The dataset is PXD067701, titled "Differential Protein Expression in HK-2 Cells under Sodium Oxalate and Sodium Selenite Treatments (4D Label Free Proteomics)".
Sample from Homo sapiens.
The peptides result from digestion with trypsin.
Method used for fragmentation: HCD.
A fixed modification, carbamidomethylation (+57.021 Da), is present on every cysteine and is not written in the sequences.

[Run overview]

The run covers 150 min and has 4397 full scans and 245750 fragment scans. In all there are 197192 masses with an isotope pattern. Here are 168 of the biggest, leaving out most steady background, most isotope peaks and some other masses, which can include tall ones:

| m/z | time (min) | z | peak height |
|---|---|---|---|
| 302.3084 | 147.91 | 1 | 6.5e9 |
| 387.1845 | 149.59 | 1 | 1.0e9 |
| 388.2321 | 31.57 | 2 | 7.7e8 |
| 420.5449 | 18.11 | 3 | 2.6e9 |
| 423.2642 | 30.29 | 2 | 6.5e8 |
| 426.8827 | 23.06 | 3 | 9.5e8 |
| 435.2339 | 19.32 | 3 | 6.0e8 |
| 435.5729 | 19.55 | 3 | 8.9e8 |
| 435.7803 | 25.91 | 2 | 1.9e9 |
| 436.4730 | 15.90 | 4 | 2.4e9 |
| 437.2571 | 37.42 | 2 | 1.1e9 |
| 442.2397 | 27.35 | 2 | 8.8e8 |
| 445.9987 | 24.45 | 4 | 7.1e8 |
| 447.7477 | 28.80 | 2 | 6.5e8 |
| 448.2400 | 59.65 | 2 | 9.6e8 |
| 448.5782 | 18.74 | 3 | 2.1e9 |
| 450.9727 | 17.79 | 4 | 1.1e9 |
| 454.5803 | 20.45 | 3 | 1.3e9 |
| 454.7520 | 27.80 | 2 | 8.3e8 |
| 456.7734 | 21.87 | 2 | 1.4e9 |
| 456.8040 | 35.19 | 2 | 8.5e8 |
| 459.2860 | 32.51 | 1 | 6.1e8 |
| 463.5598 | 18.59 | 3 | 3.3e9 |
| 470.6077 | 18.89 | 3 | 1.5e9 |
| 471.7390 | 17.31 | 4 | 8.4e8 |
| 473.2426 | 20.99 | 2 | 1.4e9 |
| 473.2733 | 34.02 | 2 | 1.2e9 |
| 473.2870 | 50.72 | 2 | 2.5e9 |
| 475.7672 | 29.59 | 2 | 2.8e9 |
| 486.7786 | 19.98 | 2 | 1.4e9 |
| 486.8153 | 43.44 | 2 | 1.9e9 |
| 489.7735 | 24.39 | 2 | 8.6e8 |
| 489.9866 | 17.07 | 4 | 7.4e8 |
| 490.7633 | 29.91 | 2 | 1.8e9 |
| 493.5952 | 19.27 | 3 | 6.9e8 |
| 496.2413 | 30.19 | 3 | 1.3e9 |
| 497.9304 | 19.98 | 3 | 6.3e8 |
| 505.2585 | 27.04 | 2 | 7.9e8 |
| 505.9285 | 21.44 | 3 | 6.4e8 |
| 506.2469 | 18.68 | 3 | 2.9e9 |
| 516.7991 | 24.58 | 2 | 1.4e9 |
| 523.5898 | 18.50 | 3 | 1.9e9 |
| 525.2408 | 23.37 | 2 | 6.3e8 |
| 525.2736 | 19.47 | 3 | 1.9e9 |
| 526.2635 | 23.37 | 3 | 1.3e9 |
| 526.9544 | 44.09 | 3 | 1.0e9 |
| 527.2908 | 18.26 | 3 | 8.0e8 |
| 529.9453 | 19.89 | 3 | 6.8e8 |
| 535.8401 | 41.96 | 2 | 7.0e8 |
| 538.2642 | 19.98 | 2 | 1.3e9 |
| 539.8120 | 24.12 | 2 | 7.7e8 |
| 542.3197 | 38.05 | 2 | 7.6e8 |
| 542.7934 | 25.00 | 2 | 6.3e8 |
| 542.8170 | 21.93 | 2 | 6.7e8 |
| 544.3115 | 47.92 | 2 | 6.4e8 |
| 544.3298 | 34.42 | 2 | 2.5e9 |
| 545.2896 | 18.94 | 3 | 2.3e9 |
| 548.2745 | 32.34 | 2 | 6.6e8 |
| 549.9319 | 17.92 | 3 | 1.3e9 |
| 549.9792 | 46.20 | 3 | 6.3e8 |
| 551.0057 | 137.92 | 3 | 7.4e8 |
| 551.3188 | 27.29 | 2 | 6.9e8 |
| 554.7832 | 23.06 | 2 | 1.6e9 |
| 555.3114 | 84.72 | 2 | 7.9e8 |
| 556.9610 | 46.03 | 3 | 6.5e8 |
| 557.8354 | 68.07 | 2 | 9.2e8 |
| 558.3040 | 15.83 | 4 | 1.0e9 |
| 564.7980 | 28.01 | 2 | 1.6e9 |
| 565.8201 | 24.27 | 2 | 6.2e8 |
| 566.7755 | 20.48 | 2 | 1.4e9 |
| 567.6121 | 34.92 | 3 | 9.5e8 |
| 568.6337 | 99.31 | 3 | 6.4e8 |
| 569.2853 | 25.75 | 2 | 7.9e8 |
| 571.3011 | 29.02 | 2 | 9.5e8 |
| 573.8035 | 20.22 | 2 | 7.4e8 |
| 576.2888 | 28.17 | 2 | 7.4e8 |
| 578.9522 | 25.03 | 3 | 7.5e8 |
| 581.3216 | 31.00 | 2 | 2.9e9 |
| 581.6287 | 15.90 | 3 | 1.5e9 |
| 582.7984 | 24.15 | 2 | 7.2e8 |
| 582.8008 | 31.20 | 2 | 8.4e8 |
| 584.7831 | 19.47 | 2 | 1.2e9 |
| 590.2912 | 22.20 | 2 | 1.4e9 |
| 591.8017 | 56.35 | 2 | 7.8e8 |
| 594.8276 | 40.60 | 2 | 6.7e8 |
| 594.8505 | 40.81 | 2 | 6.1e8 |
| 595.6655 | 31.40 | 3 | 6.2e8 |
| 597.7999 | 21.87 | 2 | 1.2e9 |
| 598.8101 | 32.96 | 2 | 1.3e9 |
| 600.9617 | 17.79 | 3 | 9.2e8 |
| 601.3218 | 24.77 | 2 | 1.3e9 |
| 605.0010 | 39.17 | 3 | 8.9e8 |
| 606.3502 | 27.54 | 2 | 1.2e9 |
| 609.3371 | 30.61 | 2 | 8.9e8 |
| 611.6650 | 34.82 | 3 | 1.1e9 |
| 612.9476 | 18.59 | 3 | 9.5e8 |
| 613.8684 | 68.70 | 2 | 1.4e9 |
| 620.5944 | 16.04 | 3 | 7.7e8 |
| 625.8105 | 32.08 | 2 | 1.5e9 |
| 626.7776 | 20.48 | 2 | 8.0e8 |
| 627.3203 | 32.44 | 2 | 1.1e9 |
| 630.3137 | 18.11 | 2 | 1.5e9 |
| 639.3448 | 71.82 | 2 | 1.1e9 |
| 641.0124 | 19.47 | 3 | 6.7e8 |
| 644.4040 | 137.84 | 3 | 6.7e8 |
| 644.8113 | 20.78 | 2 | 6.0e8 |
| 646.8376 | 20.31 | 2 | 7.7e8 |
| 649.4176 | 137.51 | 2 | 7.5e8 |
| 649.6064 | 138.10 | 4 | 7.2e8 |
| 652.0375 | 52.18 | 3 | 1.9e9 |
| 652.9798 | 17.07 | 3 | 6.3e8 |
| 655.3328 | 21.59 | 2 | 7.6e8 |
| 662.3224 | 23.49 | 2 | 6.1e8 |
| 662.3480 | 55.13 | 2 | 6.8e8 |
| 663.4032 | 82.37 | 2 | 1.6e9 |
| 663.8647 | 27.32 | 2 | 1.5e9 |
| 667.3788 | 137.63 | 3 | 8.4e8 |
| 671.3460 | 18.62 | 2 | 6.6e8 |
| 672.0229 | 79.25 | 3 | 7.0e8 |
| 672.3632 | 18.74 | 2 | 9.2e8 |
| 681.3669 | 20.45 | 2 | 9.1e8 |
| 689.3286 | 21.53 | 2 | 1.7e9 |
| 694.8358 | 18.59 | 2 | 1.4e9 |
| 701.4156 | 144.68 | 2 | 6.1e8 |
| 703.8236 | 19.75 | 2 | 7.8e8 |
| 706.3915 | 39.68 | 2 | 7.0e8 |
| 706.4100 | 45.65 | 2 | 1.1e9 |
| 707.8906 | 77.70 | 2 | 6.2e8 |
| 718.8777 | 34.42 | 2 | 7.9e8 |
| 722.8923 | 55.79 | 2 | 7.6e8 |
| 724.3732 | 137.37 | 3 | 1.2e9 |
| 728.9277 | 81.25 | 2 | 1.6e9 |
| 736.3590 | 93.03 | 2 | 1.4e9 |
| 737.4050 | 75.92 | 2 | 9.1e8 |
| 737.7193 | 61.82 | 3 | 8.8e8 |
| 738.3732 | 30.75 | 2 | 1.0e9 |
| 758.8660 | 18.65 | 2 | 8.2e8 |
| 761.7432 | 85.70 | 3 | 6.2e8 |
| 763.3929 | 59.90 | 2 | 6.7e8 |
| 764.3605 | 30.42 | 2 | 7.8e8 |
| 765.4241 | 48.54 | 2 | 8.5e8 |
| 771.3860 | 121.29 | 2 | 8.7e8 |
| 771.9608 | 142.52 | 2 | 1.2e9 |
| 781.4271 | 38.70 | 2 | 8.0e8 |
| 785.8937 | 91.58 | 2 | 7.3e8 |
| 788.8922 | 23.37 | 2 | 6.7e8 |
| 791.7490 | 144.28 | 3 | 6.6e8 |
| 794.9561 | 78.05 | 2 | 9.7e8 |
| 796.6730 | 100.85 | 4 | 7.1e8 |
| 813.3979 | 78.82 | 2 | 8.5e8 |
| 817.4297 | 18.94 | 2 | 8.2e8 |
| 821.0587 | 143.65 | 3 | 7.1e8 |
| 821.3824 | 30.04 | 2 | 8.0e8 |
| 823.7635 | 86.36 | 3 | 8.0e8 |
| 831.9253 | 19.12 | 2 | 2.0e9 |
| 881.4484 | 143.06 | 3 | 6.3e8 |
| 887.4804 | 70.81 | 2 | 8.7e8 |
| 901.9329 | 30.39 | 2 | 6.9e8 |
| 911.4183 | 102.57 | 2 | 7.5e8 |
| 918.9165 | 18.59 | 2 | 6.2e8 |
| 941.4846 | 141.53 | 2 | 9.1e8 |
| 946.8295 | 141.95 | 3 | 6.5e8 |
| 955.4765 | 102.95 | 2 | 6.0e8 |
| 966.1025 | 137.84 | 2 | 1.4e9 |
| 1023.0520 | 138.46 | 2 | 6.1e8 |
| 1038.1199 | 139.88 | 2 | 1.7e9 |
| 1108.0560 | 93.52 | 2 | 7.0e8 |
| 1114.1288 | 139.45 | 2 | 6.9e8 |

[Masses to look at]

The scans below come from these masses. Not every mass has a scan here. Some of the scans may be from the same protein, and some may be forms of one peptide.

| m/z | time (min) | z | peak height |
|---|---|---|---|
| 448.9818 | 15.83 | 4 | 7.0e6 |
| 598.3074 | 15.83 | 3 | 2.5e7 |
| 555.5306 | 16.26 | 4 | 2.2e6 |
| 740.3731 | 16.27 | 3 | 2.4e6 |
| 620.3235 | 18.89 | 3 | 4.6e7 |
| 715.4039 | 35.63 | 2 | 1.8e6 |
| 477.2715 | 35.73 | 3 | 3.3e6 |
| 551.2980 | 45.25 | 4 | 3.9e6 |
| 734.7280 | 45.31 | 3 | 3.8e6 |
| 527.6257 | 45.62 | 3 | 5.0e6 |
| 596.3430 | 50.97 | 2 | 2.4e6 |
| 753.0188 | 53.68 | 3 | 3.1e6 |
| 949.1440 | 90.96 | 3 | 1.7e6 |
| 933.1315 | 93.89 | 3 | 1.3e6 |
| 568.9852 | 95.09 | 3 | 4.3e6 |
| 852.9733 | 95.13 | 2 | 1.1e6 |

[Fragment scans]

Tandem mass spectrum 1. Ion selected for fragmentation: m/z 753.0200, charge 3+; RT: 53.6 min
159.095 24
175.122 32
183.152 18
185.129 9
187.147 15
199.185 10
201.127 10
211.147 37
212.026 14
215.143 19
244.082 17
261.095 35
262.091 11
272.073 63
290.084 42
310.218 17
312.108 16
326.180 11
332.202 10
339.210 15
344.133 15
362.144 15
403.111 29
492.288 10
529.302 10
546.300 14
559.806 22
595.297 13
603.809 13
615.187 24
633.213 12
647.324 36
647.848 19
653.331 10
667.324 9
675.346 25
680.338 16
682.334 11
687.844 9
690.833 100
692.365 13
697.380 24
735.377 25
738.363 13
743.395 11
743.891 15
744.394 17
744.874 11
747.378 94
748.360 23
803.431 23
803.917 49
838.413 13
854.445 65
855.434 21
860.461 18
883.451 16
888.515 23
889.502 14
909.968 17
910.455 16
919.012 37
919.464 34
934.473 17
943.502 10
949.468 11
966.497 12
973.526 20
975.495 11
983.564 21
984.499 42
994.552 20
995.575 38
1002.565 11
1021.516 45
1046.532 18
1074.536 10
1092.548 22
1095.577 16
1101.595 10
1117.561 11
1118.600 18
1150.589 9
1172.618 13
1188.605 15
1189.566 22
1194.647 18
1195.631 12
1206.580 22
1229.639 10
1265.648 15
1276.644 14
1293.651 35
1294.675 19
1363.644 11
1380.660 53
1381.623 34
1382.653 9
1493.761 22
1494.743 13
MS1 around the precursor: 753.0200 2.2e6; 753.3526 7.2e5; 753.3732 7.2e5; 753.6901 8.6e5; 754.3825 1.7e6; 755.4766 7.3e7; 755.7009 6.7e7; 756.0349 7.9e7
Candidates:
1. ECMETLLSSNASMKEELER: 0.99
From: Golgin subfamily B member 1 (GOLGB1, Q14789)
Annotated peaks:
175.122  y1
546.300  y4
675.346  y5
803.431  y6
934.473  y7
1021.516  y8
1092.548  y9
1206.580  y10
603.809  y10 2+
647.324  y11 2+
1380.660  y12
690.833  y12 2+
1493.761  y13
747.378  y13 2+
803.917  y14 2+
854.445  y15 2+
984.499  y17 2+
290.084  b2
1074.536  y9-H2O
1188.605  y10-H2O
1189.566  y10-NH3
595.297  y10-NH3 2+
1363.644  y12-NH3
738.363  y13-H2O 2+
909.968  y16-H2O 2+
910.455  y16-NH3 2+
975.495  y17-H2O 2+
272.073  b2-H2O
403.111  b3-H2O
633.213  b5-H2O
262.091  a2
344.133  internal MET-H2O
362.144  internal MET

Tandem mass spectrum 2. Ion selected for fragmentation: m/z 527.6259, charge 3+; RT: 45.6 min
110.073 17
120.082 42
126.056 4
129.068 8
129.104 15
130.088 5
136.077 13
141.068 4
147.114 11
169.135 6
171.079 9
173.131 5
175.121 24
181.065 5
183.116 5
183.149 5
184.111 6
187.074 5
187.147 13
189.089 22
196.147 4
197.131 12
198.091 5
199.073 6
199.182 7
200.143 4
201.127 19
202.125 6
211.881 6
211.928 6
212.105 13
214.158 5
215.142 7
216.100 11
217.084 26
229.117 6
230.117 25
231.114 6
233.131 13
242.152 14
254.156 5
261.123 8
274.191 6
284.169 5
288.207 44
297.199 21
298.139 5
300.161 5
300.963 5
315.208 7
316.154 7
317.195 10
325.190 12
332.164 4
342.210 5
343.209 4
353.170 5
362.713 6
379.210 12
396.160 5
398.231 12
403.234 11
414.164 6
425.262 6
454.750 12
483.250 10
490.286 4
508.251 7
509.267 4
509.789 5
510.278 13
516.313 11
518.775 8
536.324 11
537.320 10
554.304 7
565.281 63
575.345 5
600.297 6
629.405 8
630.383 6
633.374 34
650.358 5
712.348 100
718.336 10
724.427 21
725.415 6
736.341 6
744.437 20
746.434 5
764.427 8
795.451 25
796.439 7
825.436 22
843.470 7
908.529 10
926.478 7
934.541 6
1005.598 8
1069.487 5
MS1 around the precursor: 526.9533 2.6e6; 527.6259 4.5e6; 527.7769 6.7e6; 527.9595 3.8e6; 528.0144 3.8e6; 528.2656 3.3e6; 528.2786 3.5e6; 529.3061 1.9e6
Candidates:
1. ESSQLQIAGLEHLR: 0.99
From: Golgin subfamily B member 1 (GOLGB1, Q14789)
Annotated peaks:
175.121  y1
288.207  y2
425.262  y3
554.304  y4
724.427  y6
362.713  y6 2+
795.451  y7
398.231  y7 2+
908.529  y8
575.345  y10 2+
217.084  b2
650.358  y5-NH3
325.190  y5-H2O 2+
509.789  y9-H2O 2+
510.278  y9-NH3 2+
199.073  b2-H2O
414.164  b4-H2O
189.089  a2
242.152  internal IAG
300.161  internal GLE
110.073  immonium H

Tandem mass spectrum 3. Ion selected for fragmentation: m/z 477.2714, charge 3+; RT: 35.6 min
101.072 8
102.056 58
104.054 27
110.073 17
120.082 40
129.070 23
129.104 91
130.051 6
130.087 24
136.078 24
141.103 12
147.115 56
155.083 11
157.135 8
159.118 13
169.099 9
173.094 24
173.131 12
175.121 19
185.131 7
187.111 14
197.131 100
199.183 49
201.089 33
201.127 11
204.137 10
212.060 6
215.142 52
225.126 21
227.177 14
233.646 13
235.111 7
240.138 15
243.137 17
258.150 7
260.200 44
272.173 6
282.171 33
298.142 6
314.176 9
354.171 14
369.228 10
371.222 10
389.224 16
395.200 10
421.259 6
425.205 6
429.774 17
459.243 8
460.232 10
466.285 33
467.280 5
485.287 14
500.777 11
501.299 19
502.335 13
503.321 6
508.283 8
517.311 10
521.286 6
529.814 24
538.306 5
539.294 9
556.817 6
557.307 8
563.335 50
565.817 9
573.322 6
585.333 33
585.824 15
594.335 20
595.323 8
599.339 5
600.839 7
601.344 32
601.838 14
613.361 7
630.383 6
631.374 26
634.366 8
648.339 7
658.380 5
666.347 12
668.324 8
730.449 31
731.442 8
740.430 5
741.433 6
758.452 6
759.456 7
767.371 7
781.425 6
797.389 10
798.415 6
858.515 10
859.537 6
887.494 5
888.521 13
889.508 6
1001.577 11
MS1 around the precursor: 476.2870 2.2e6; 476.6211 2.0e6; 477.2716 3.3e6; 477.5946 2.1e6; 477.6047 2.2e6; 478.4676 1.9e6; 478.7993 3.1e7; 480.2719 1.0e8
Candidates:
1. EIEAEKVELELK: 0.99
From: Golgin subfamily B member 1 (GOLGB1, Q14789)
Annotated peaks:
147.115  y1
260.200  y2
502.335  y4
631.374  y5
730.449  y6
429.774  y7 2+
529.814  y9 2+
594.335  y10 2+
243.137  b2
521.286  b9 2+
129.104  y1-H2O
130.087  y1-NH3
613.361  y5-H2O
421.259  y7-NH3 2+
485.287  y8-H2O 2+
585.333  y10-H2O 2+
585.824  y10-NH3 2+
225.126  b2-H2O
354.171  b3-H2O
425.205  b4-H2O
781.425  b7-H2O
102.056  a1
215.142  a2
314.176  internal IEA

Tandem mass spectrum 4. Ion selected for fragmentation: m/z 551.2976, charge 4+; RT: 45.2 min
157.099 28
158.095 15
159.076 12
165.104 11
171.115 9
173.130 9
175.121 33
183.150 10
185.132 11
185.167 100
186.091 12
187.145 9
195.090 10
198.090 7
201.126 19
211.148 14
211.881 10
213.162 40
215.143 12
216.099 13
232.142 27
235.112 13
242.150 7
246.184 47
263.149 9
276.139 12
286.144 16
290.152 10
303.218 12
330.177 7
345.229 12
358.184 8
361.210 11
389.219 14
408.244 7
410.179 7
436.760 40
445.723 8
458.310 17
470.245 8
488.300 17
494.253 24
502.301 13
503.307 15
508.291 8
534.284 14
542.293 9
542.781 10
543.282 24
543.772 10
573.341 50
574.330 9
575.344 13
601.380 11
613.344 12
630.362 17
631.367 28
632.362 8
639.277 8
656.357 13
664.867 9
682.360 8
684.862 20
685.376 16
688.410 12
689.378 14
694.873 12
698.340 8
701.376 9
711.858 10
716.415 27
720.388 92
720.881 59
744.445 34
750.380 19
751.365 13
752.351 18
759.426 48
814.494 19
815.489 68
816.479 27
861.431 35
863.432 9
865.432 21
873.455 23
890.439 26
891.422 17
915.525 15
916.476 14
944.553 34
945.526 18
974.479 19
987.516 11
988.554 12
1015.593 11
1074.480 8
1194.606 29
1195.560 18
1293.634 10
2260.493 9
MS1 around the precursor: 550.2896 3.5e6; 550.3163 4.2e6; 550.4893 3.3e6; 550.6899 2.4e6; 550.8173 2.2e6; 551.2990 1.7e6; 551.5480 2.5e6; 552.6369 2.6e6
Candidates:
1. TGEADREVSEISIVDIANKR: 0.90
From: Golgin subfamily B member 1 (GOLGB1, Q14789)
Annotated peaks:
175.121  y1
303.218  y2
488.300  y4
601.380  y5
716.415  y6
815.489  y7
408.244  y7 2+
1015.593  y9
508.291  y9 2+
159.076  b2
1074.480  b10
158.095  y1-NH3

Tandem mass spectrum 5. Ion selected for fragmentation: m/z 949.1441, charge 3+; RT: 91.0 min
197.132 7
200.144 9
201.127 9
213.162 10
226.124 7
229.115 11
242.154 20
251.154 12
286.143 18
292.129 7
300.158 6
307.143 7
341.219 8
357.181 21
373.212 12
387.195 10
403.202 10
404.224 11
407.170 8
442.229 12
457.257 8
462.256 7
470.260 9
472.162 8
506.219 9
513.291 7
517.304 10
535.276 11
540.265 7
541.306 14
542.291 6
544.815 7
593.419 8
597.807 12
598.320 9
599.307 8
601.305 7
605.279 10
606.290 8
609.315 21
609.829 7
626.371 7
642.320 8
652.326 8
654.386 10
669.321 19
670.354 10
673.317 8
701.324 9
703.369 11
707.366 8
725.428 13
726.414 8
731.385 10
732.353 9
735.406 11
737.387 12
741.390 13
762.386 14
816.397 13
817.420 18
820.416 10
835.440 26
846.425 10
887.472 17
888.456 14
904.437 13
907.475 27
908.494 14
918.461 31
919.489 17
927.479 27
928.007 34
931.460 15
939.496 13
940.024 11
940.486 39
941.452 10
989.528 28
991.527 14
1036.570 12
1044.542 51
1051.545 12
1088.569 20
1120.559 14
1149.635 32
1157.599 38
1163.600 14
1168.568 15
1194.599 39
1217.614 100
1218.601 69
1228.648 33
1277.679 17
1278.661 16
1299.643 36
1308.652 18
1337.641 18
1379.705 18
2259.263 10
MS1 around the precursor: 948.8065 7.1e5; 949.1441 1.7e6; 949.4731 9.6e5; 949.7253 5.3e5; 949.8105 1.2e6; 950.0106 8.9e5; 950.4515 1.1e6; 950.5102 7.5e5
Candidates:
1. VLQEALAGQLDSNCQPMATNWIQEK with an M+1 precursor: 0.98
From: Sperm-associated antigen 5 (SPAG5, Q96R06)
Annotated peaks:
404.224  y3
517.304  y4
703.369  y5
817.420  y6
918.461  y7
989.528  y8
1120.559  y9
1217.614  y10
609.315  y10 2+
213.162  b2
341.219  b3
470.260  b4
541.306  b5
654.386  b6
725.428  b7
387.195  y3-NH3

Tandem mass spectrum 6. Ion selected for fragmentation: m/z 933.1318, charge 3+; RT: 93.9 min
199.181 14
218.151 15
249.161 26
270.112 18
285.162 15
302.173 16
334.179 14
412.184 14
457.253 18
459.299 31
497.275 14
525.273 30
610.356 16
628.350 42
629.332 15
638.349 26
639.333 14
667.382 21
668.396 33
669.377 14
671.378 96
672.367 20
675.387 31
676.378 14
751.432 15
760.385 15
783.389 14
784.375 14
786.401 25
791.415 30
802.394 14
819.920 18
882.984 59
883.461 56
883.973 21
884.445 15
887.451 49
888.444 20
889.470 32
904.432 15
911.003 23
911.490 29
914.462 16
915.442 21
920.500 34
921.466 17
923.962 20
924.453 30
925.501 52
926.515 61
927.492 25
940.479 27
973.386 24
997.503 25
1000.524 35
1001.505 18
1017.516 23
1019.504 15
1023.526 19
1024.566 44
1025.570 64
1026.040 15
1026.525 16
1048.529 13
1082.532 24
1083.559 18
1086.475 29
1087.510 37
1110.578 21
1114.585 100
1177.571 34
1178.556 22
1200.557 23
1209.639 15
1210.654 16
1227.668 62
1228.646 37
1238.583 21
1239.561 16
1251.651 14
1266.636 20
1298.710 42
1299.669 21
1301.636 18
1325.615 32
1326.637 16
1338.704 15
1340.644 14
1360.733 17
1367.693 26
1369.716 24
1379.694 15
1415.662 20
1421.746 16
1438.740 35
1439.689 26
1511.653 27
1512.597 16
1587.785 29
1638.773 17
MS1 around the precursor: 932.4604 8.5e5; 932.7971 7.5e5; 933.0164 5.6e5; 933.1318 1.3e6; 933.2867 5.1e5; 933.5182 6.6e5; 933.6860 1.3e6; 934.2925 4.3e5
Candidates:
1. LMNQLAELNGSIGNYCQDVTDAQIK with an M+2 precursor: 0.55
From: Golgin subfamily B member 1 (GOLGB1, Q14789), if the peptide is right
Annotated peaks:
459.299  y4
889.470  y8
1017.516  y9
1177.571  y10
1340.644  y11
1511.653  y13
783.389  b7-NH3
1266.636  b12-H2O
1438.740  b14-NH3

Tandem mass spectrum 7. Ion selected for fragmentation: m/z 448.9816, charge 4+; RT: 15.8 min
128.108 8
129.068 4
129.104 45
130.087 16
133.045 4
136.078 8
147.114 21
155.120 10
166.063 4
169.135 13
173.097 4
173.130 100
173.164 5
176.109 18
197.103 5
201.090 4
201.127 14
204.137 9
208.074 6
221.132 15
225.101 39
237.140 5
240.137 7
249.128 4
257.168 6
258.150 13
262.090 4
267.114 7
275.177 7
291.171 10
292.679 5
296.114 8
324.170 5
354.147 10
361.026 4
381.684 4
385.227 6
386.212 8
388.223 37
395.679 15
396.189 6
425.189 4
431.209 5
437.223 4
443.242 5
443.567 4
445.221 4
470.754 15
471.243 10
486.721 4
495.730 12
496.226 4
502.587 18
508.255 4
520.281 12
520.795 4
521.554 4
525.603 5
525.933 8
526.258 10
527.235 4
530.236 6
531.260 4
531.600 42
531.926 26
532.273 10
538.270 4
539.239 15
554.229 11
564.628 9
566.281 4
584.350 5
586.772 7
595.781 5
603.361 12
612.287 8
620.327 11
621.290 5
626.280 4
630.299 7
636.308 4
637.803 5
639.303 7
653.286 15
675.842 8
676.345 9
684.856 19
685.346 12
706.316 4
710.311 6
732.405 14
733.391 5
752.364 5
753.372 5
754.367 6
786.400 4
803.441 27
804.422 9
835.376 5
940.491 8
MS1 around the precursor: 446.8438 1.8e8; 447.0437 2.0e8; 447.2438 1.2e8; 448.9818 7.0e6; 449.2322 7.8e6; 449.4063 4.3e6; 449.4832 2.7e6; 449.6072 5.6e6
Candidates:
1. TVSHEAEVHAESLQQK: 0.99
From: Golgin subfamily B member 1 (GOLGB1, Q14789)
Annotated peaks:
147.114  y1
275.177  y2
603.361  y5
732.405  y6
803.441  y7
940.491  y8
470.754  y8 2+
520.281  y9 2+
620.327  y11 2+
684.856  y12 2+
753.372  y13 2+
502.587  y13 3+
531.600  y14 3+
564.628  y15 3+
201.127  b2
495.730  b9 2+
531.260  b10 2+
595.781  b11 2+
639.303  b12 2+
129.104  y1-H2O
130.087  y1-NH3
258.150  y2-NH3
385.227  y3-H2O
386.212  y3-NH3
786.400  y7-NH3
675.842  y12-H2O 2+
676.345  y12-NH3 2+
486.721  b9-H2O 2+
586.772  b11-H2O 2+
630.299  b12-H2O 2+
173.130  a2
324.170  internal VSH
354.147  internal SHE
437.223  internal AEVH

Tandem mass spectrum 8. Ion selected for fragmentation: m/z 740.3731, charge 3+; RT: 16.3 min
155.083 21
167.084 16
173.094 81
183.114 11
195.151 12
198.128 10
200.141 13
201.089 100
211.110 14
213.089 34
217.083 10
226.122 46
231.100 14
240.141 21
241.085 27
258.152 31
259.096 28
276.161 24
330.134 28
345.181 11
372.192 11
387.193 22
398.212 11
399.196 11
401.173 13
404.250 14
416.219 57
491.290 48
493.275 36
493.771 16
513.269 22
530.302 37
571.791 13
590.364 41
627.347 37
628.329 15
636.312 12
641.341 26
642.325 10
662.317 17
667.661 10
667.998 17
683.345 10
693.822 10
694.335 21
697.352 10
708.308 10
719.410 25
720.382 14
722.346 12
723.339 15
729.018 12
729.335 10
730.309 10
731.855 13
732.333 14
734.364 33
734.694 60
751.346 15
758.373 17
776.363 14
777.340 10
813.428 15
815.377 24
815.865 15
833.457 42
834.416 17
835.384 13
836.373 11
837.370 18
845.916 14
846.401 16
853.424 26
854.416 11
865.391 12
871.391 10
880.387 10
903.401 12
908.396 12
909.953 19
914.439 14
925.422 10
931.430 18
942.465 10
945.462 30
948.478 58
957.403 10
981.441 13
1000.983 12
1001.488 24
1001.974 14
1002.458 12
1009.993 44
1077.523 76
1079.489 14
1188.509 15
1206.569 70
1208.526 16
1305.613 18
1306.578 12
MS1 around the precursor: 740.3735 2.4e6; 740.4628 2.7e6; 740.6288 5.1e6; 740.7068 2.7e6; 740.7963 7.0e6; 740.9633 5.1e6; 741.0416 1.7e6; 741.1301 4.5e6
Candidates:
1. AEEAKKEQVEEDNEVSSGLK: 0.99
From: Golgin subfamily B member 1 (GOLGB1, Q14789)
Annotated peaks:
404.250  y4
491.290  y5
590.364  y6
719.410  y7
833.457  y8
948.478  y9
1077.523  y10
1206.569  y11
1305.613  y12
845.916  y15 2+
909.953  y16 2+
945.462  y17 2+
1009.993  y18 2+
201.089  b2
330.134  b3
401.173  b4
571.791  b10 2+
636.312  b11 2+
693.822  b12 2+
815.377  b14 2+
931.430  y9-NH3
1000.983  y18-H2O 2+
1001.488  y18-NH3 2+
173.094  a2
734.364  parent-H2O 3+
734.694  parent-NH3 3+
345.181  internal SSGL

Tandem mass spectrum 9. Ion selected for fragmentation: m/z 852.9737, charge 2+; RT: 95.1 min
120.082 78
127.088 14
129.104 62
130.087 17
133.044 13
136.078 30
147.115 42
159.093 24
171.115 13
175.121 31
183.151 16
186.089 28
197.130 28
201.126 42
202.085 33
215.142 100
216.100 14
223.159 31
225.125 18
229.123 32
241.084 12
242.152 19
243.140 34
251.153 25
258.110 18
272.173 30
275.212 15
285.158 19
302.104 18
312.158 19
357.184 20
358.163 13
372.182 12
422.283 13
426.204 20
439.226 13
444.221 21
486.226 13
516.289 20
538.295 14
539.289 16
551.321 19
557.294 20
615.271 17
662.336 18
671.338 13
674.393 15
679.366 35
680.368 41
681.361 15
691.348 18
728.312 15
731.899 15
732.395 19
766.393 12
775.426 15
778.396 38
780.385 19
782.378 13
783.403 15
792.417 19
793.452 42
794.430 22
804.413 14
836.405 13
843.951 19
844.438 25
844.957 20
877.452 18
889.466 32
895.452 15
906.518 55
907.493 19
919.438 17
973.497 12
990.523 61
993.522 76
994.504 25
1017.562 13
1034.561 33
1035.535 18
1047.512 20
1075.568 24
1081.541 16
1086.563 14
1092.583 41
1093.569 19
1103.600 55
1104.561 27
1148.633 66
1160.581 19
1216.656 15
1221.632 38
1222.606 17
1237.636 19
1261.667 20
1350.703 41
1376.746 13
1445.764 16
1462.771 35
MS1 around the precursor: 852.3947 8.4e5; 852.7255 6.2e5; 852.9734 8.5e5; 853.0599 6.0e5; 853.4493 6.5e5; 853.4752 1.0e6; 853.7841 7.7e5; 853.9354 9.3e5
Candidates:
1. EISNLNQLIEEFKK: 0.99
From: Golgin subfamily B member 1 (GOLGB1, Q14789)
Annotated peaks:
147.115  y1
275.212  y2
422.283  y3
551.321  y4
680.368  y5
793.452  y6
906.518  y7
1148.633  y9
1462.771  y12
731.899  y12 2+
557.294  b5
671.338  b6
129.104  y1-H2O
130.087  y1-NH3
775.426  y6-H2O
1017.562  y8-NH3
679.366  y11-H2O 2+
1445.764  y12-NH3
225.125  b2-H2O
312.158  b3-H2O
426.204  b4-H2O
539.289  b5-H2O
782.378  b7-NH3
895.452  b8-NH3
215.142  a2
843.951  parent-H2O 2+
844.438  parent-NH3 2+
120.082  immonium F
732.395  y12 2+ iso1

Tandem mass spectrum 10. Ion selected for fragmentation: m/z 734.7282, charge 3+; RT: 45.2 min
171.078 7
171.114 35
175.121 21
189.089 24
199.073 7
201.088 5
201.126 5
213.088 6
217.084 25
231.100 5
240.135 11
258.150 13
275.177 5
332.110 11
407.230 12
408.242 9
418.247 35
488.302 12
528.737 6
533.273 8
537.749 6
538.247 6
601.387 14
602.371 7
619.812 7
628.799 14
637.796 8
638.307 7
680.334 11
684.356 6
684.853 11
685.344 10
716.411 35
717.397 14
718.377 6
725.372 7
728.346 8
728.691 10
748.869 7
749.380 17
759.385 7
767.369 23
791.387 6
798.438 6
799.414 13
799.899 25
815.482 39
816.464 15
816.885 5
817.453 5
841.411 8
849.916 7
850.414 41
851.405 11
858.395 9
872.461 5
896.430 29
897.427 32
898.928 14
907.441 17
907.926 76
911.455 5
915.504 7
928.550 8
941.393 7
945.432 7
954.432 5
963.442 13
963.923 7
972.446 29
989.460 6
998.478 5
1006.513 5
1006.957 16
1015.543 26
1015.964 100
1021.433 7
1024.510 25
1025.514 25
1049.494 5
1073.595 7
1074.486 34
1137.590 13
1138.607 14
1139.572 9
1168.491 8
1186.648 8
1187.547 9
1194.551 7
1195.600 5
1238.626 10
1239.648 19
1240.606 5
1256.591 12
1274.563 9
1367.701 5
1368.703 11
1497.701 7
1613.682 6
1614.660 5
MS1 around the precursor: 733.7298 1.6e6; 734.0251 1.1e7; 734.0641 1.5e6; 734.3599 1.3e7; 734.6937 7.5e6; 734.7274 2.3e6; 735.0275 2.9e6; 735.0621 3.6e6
Same neutral mass as scan 4, in a different charge state and at about the same time. The peaks in common include scan 4's b10, y1, y4, y5, y6, y7 and y7 2+.
Candidates:
1. TGEADREVSEISIVDIANKR: 0.98
From: Golgin subfamily B member 1 (GOLGB1, Q14789)
Annotated peaks:
175.121  y1
488.302  y4
601.387  y5
716.411  y6
815.482  y7
408.242  y7 2+
928.550  y8
858.395  b8
945.432  b9
1074.486  b10
537.749  b10 2+
1187.547  b11
1274.563  b12
637.796  b12 2+
798.438  y7-NH3
528.737  b10-H2O 2+
1256.591  b12-H2O
628.799  b12-H2O 2+
685.344  b13-H2O 2+
538.247  b10 2+ iso1
Apparently also in the isolation window: GLSEDTTEETLKESFDGSVR, charge 3, m/z 734.02; its peaks: b2 171.114, y4 418.247, y5 533.273, y7 767.369, y9 1024.510, y10 1137.590

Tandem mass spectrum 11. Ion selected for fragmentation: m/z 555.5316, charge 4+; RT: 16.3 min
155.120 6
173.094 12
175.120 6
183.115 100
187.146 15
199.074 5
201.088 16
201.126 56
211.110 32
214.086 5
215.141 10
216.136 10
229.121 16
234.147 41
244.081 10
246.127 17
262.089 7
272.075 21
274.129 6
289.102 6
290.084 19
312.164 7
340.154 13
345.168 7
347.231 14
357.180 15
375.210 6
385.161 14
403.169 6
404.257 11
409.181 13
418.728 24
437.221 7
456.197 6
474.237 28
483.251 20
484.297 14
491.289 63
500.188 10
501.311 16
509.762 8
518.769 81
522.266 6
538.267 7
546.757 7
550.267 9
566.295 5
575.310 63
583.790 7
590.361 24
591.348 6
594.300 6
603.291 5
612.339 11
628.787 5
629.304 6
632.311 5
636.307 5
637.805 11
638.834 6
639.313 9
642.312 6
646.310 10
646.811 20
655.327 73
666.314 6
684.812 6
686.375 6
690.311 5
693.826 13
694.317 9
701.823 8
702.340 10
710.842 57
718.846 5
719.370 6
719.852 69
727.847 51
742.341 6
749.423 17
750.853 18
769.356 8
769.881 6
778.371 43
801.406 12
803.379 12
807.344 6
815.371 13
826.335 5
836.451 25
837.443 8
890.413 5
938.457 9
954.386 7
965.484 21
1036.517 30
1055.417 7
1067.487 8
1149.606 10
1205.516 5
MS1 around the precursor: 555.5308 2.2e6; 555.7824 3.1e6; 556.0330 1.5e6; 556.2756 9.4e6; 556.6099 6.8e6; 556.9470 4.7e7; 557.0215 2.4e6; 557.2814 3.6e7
The same neutral mass as scan 8, in a different charge state and at about the same time. The peaks in common include that scan's b2, b11 2+, b12 2+, b14 2+, y4, y5 and y6.
Candidates:
1. AEEAKKEQVEEDNEVSSGLK: 0.90
From: Golgin subfamily B member 1 (GOLGB1, Q14789)
Annotated peaks:
404.257  y4
491.289  y5
590.361  y6
201.088  b2
636.307  b11 2+
693.826  b12 2+
750.853  b13 2+
815.371  b14 2+
684.812  b12-H2O 2+
742.341  b13-NH3 2+
173.094  a2

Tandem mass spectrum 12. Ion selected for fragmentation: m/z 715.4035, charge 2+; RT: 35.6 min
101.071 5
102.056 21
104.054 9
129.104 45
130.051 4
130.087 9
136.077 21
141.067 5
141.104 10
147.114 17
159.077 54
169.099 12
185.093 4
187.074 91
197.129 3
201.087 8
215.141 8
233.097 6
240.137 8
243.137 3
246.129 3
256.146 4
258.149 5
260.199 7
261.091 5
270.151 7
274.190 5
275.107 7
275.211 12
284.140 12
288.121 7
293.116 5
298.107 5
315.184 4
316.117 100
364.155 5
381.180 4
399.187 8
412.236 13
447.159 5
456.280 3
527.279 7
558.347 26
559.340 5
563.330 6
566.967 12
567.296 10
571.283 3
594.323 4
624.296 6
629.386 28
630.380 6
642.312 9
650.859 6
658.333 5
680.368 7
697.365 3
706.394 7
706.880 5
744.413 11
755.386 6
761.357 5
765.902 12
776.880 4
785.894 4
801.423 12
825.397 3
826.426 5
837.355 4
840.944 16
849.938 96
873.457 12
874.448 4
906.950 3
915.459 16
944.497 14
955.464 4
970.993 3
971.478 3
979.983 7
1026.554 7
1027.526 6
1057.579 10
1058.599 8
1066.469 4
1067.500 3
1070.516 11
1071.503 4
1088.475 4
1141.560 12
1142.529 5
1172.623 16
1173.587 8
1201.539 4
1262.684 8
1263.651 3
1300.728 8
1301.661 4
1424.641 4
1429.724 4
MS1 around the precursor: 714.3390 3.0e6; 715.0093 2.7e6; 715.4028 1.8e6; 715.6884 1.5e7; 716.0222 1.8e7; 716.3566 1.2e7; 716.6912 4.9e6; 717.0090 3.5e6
Same neutral mass as scan 3, at another charge and at about the same time. The peaks in common include that scan's b2, y1, y2 and y10 2+.
Candidates:
1. EIEAEKVELELK: 0.90
From: Golgin subfamily B member 1 (GOLGB1, Q14789)
Annotated peaks:
147.114  y1
260.199  y2
1058.599  y9
594.323  y10 2+
1300.728  y11
650.859  y11 2+
243.137  b2
130.087  y1-NH3
102.056  a1
215.141  a2
706.394  parent-H2O 2+
706.880  parent-NH3 2+

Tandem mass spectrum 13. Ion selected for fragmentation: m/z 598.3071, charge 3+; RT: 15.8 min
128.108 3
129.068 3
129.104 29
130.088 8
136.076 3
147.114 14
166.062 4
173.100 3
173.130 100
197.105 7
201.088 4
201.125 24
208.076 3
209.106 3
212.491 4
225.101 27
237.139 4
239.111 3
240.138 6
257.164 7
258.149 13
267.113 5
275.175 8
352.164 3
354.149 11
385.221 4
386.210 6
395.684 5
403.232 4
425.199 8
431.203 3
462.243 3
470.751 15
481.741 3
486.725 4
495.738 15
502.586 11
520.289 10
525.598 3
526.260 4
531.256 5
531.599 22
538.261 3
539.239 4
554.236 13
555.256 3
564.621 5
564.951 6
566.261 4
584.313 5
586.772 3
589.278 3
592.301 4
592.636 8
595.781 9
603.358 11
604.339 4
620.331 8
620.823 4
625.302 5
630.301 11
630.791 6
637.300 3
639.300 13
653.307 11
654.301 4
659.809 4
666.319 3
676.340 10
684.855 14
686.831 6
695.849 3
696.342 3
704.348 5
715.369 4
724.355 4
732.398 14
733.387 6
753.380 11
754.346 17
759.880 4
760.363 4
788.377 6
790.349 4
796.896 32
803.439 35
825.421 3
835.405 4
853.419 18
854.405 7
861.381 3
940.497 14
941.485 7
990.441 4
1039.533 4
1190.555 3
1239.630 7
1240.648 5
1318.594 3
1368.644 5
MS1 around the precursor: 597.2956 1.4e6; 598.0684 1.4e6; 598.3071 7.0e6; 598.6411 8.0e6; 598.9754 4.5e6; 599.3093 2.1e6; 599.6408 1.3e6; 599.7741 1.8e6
Same neutral mass as scan 7, in a different charge state and at about the same time. The peaks in common include that scan's y8 2+, y9 2+, y11 2+, y12 2+, y13 2+, y13 3+, y14 3+ and y15 3+.
Candidates:
1. TVSHEAEVHAESLQQK: 0.99
From: Golgin subfamily B member 1 (GOLGB1, Q14789)
Annotated peaks:
147.114  y1
275.175  y2
403.232  y3
603.358  y5
732.398  y6
803.439  y7
940.497  y8
470.751  y8 2+
520.289  y9 2+
1239.630  y11
620.331  y11 2+
684.855  y12 2+
753.380  y13 2+
502.586  y13 3+
796.896  y14 2+
531.599  y14 3+
564.621  y15 3+
201.125  b2
625.302  b6
754.346  b7
853.419  b8
495.738  b9 2+
531.256  b10 2+
1190.555  b11
595.781  b11 2+
639.300  b12 2+
695.849  b13 2+
759.880  b14 2+
129.104  y1-H2O
130.088  y1-NH3
257.164  y2-H2O
258.149  y2-NH3
386.210  y3-NH3
715.369  y6-NH3
462.243  y8-NH3 2+
676.340  y12-NH3 2+
788.377  y14-NH3 2+
835.405  b8-H2O
586.772  b11-H2O 2+
630.301  b12-H2O 2+
686.831  b13-H2O 2+
173.130  a2
825.421  a8
592.301  parent-H2O 3+
592.636  parent-NH3 3+
197.105  internal SH-CO
201.088  internal EA
209.106  internal HA
225.101  internal SH
237.139  internal VH
267.113  internal HE
564.951  y15 3+ iso1

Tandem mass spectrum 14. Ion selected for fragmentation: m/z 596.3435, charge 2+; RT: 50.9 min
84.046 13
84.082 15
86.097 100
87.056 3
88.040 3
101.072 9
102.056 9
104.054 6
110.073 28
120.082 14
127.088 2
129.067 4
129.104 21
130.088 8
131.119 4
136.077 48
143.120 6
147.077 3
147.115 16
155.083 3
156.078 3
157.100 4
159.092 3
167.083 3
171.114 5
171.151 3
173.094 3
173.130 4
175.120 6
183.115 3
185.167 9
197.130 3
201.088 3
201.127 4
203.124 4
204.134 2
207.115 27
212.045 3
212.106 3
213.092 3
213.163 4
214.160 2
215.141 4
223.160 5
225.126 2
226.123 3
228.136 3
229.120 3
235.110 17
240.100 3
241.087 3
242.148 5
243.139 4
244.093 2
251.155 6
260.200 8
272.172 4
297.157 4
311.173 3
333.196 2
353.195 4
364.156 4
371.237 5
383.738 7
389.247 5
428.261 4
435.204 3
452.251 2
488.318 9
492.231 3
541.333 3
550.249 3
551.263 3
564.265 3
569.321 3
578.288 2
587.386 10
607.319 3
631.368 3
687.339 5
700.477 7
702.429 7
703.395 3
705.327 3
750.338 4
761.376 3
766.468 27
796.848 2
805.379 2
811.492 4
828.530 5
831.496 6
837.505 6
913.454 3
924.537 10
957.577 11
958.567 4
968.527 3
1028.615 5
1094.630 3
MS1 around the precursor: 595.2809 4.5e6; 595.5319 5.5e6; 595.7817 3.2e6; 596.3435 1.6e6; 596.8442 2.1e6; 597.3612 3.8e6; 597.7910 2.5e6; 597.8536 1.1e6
Candidates:
1. YAEQLVVELK: 0.99
From: Golgin subfamily B member 1 (GOLGB1, Q14789)
Annotated peaks:
147.115  y1
260.200  y2
389.247  y3
488.318  y4
587.386  y5
700.477  y6
828.530  y7
957.577  y8
1028.615  y9
235.110  b2
364.156  b3
129.104  y1-H2O
130.088  y1-NH3
371.237  y3-H2O
687.339  b6-NH3
207.115  a2
84.046  immonium E-H2O
84.082  immonium K-NH3
86.097  immonium L/I
101.072  immonium Q
102.056  immonium E
136.077  immonium Y

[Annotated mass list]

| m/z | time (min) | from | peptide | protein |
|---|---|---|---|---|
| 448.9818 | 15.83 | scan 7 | TVSHEAEVHAESLQQK | GOLGB1 |
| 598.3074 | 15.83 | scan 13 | TVSHEAEVHAESLQQK | GOLGB1 |
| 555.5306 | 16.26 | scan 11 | AEEAKKEQVEEDNEVSSGLK | GOLGB1 |
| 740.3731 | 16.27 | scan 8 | AEEAKKEQVEEDNEVSSGLK | GOLGB1 |
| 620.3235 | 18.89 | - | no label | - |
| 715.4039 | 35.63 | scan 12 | EIEAEKVELELK | GOLGB1 |
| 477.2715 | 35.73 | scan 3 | EIEAEKVELELK | GOLGB1 |
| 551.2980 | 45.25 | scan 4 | TGEADREVSEISIVDIANKR | GOLGB1 |
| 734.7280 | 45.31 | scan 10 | TGEADREVSEISIVDIANKR | GOLGB1 |
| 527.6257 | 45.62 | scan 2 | ESSQLQIAGLEHLR | GOLGB1 |
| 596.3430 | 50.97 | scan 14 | YAEQLVVELK | GOLGB1 |
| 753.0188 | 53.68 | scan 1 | ECMETLLSSNASMKEELER | GOLGB1 |
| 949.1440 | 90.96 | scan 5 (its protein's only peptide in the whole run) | VLQEALAGQLDSNCQPMATNWIQEK with an M+1 precursor | SPAG5 (rests on one peptide) |
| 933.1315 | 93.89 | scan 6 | LMNQLAELNGSIGNYCQDVTDAQIK with an M+2 precursor (uncertain) | GOLGB1, if the peptide is right |
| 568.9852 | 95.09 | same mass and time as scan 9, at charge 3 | EISNLNQLIEEFKK | GOLGB1 |
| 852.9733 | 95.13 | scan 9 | EISNLNQLIEEFKK | GOLGB1 |

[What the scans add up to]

- Scans 1, 2, 3, 4, 7, 8, 9, 10, 11, 12, 13 and 14: 8 peptides of Golgin subfamily B member 1 (GOLGB1, Q14789). These scans cover residues 56-65, 517-536, 717-730, 941-960, 1313-1324, 1358-1373, 1375-1388 and 1712-1730 of its 3259 residues. Scan 6 may belong here too.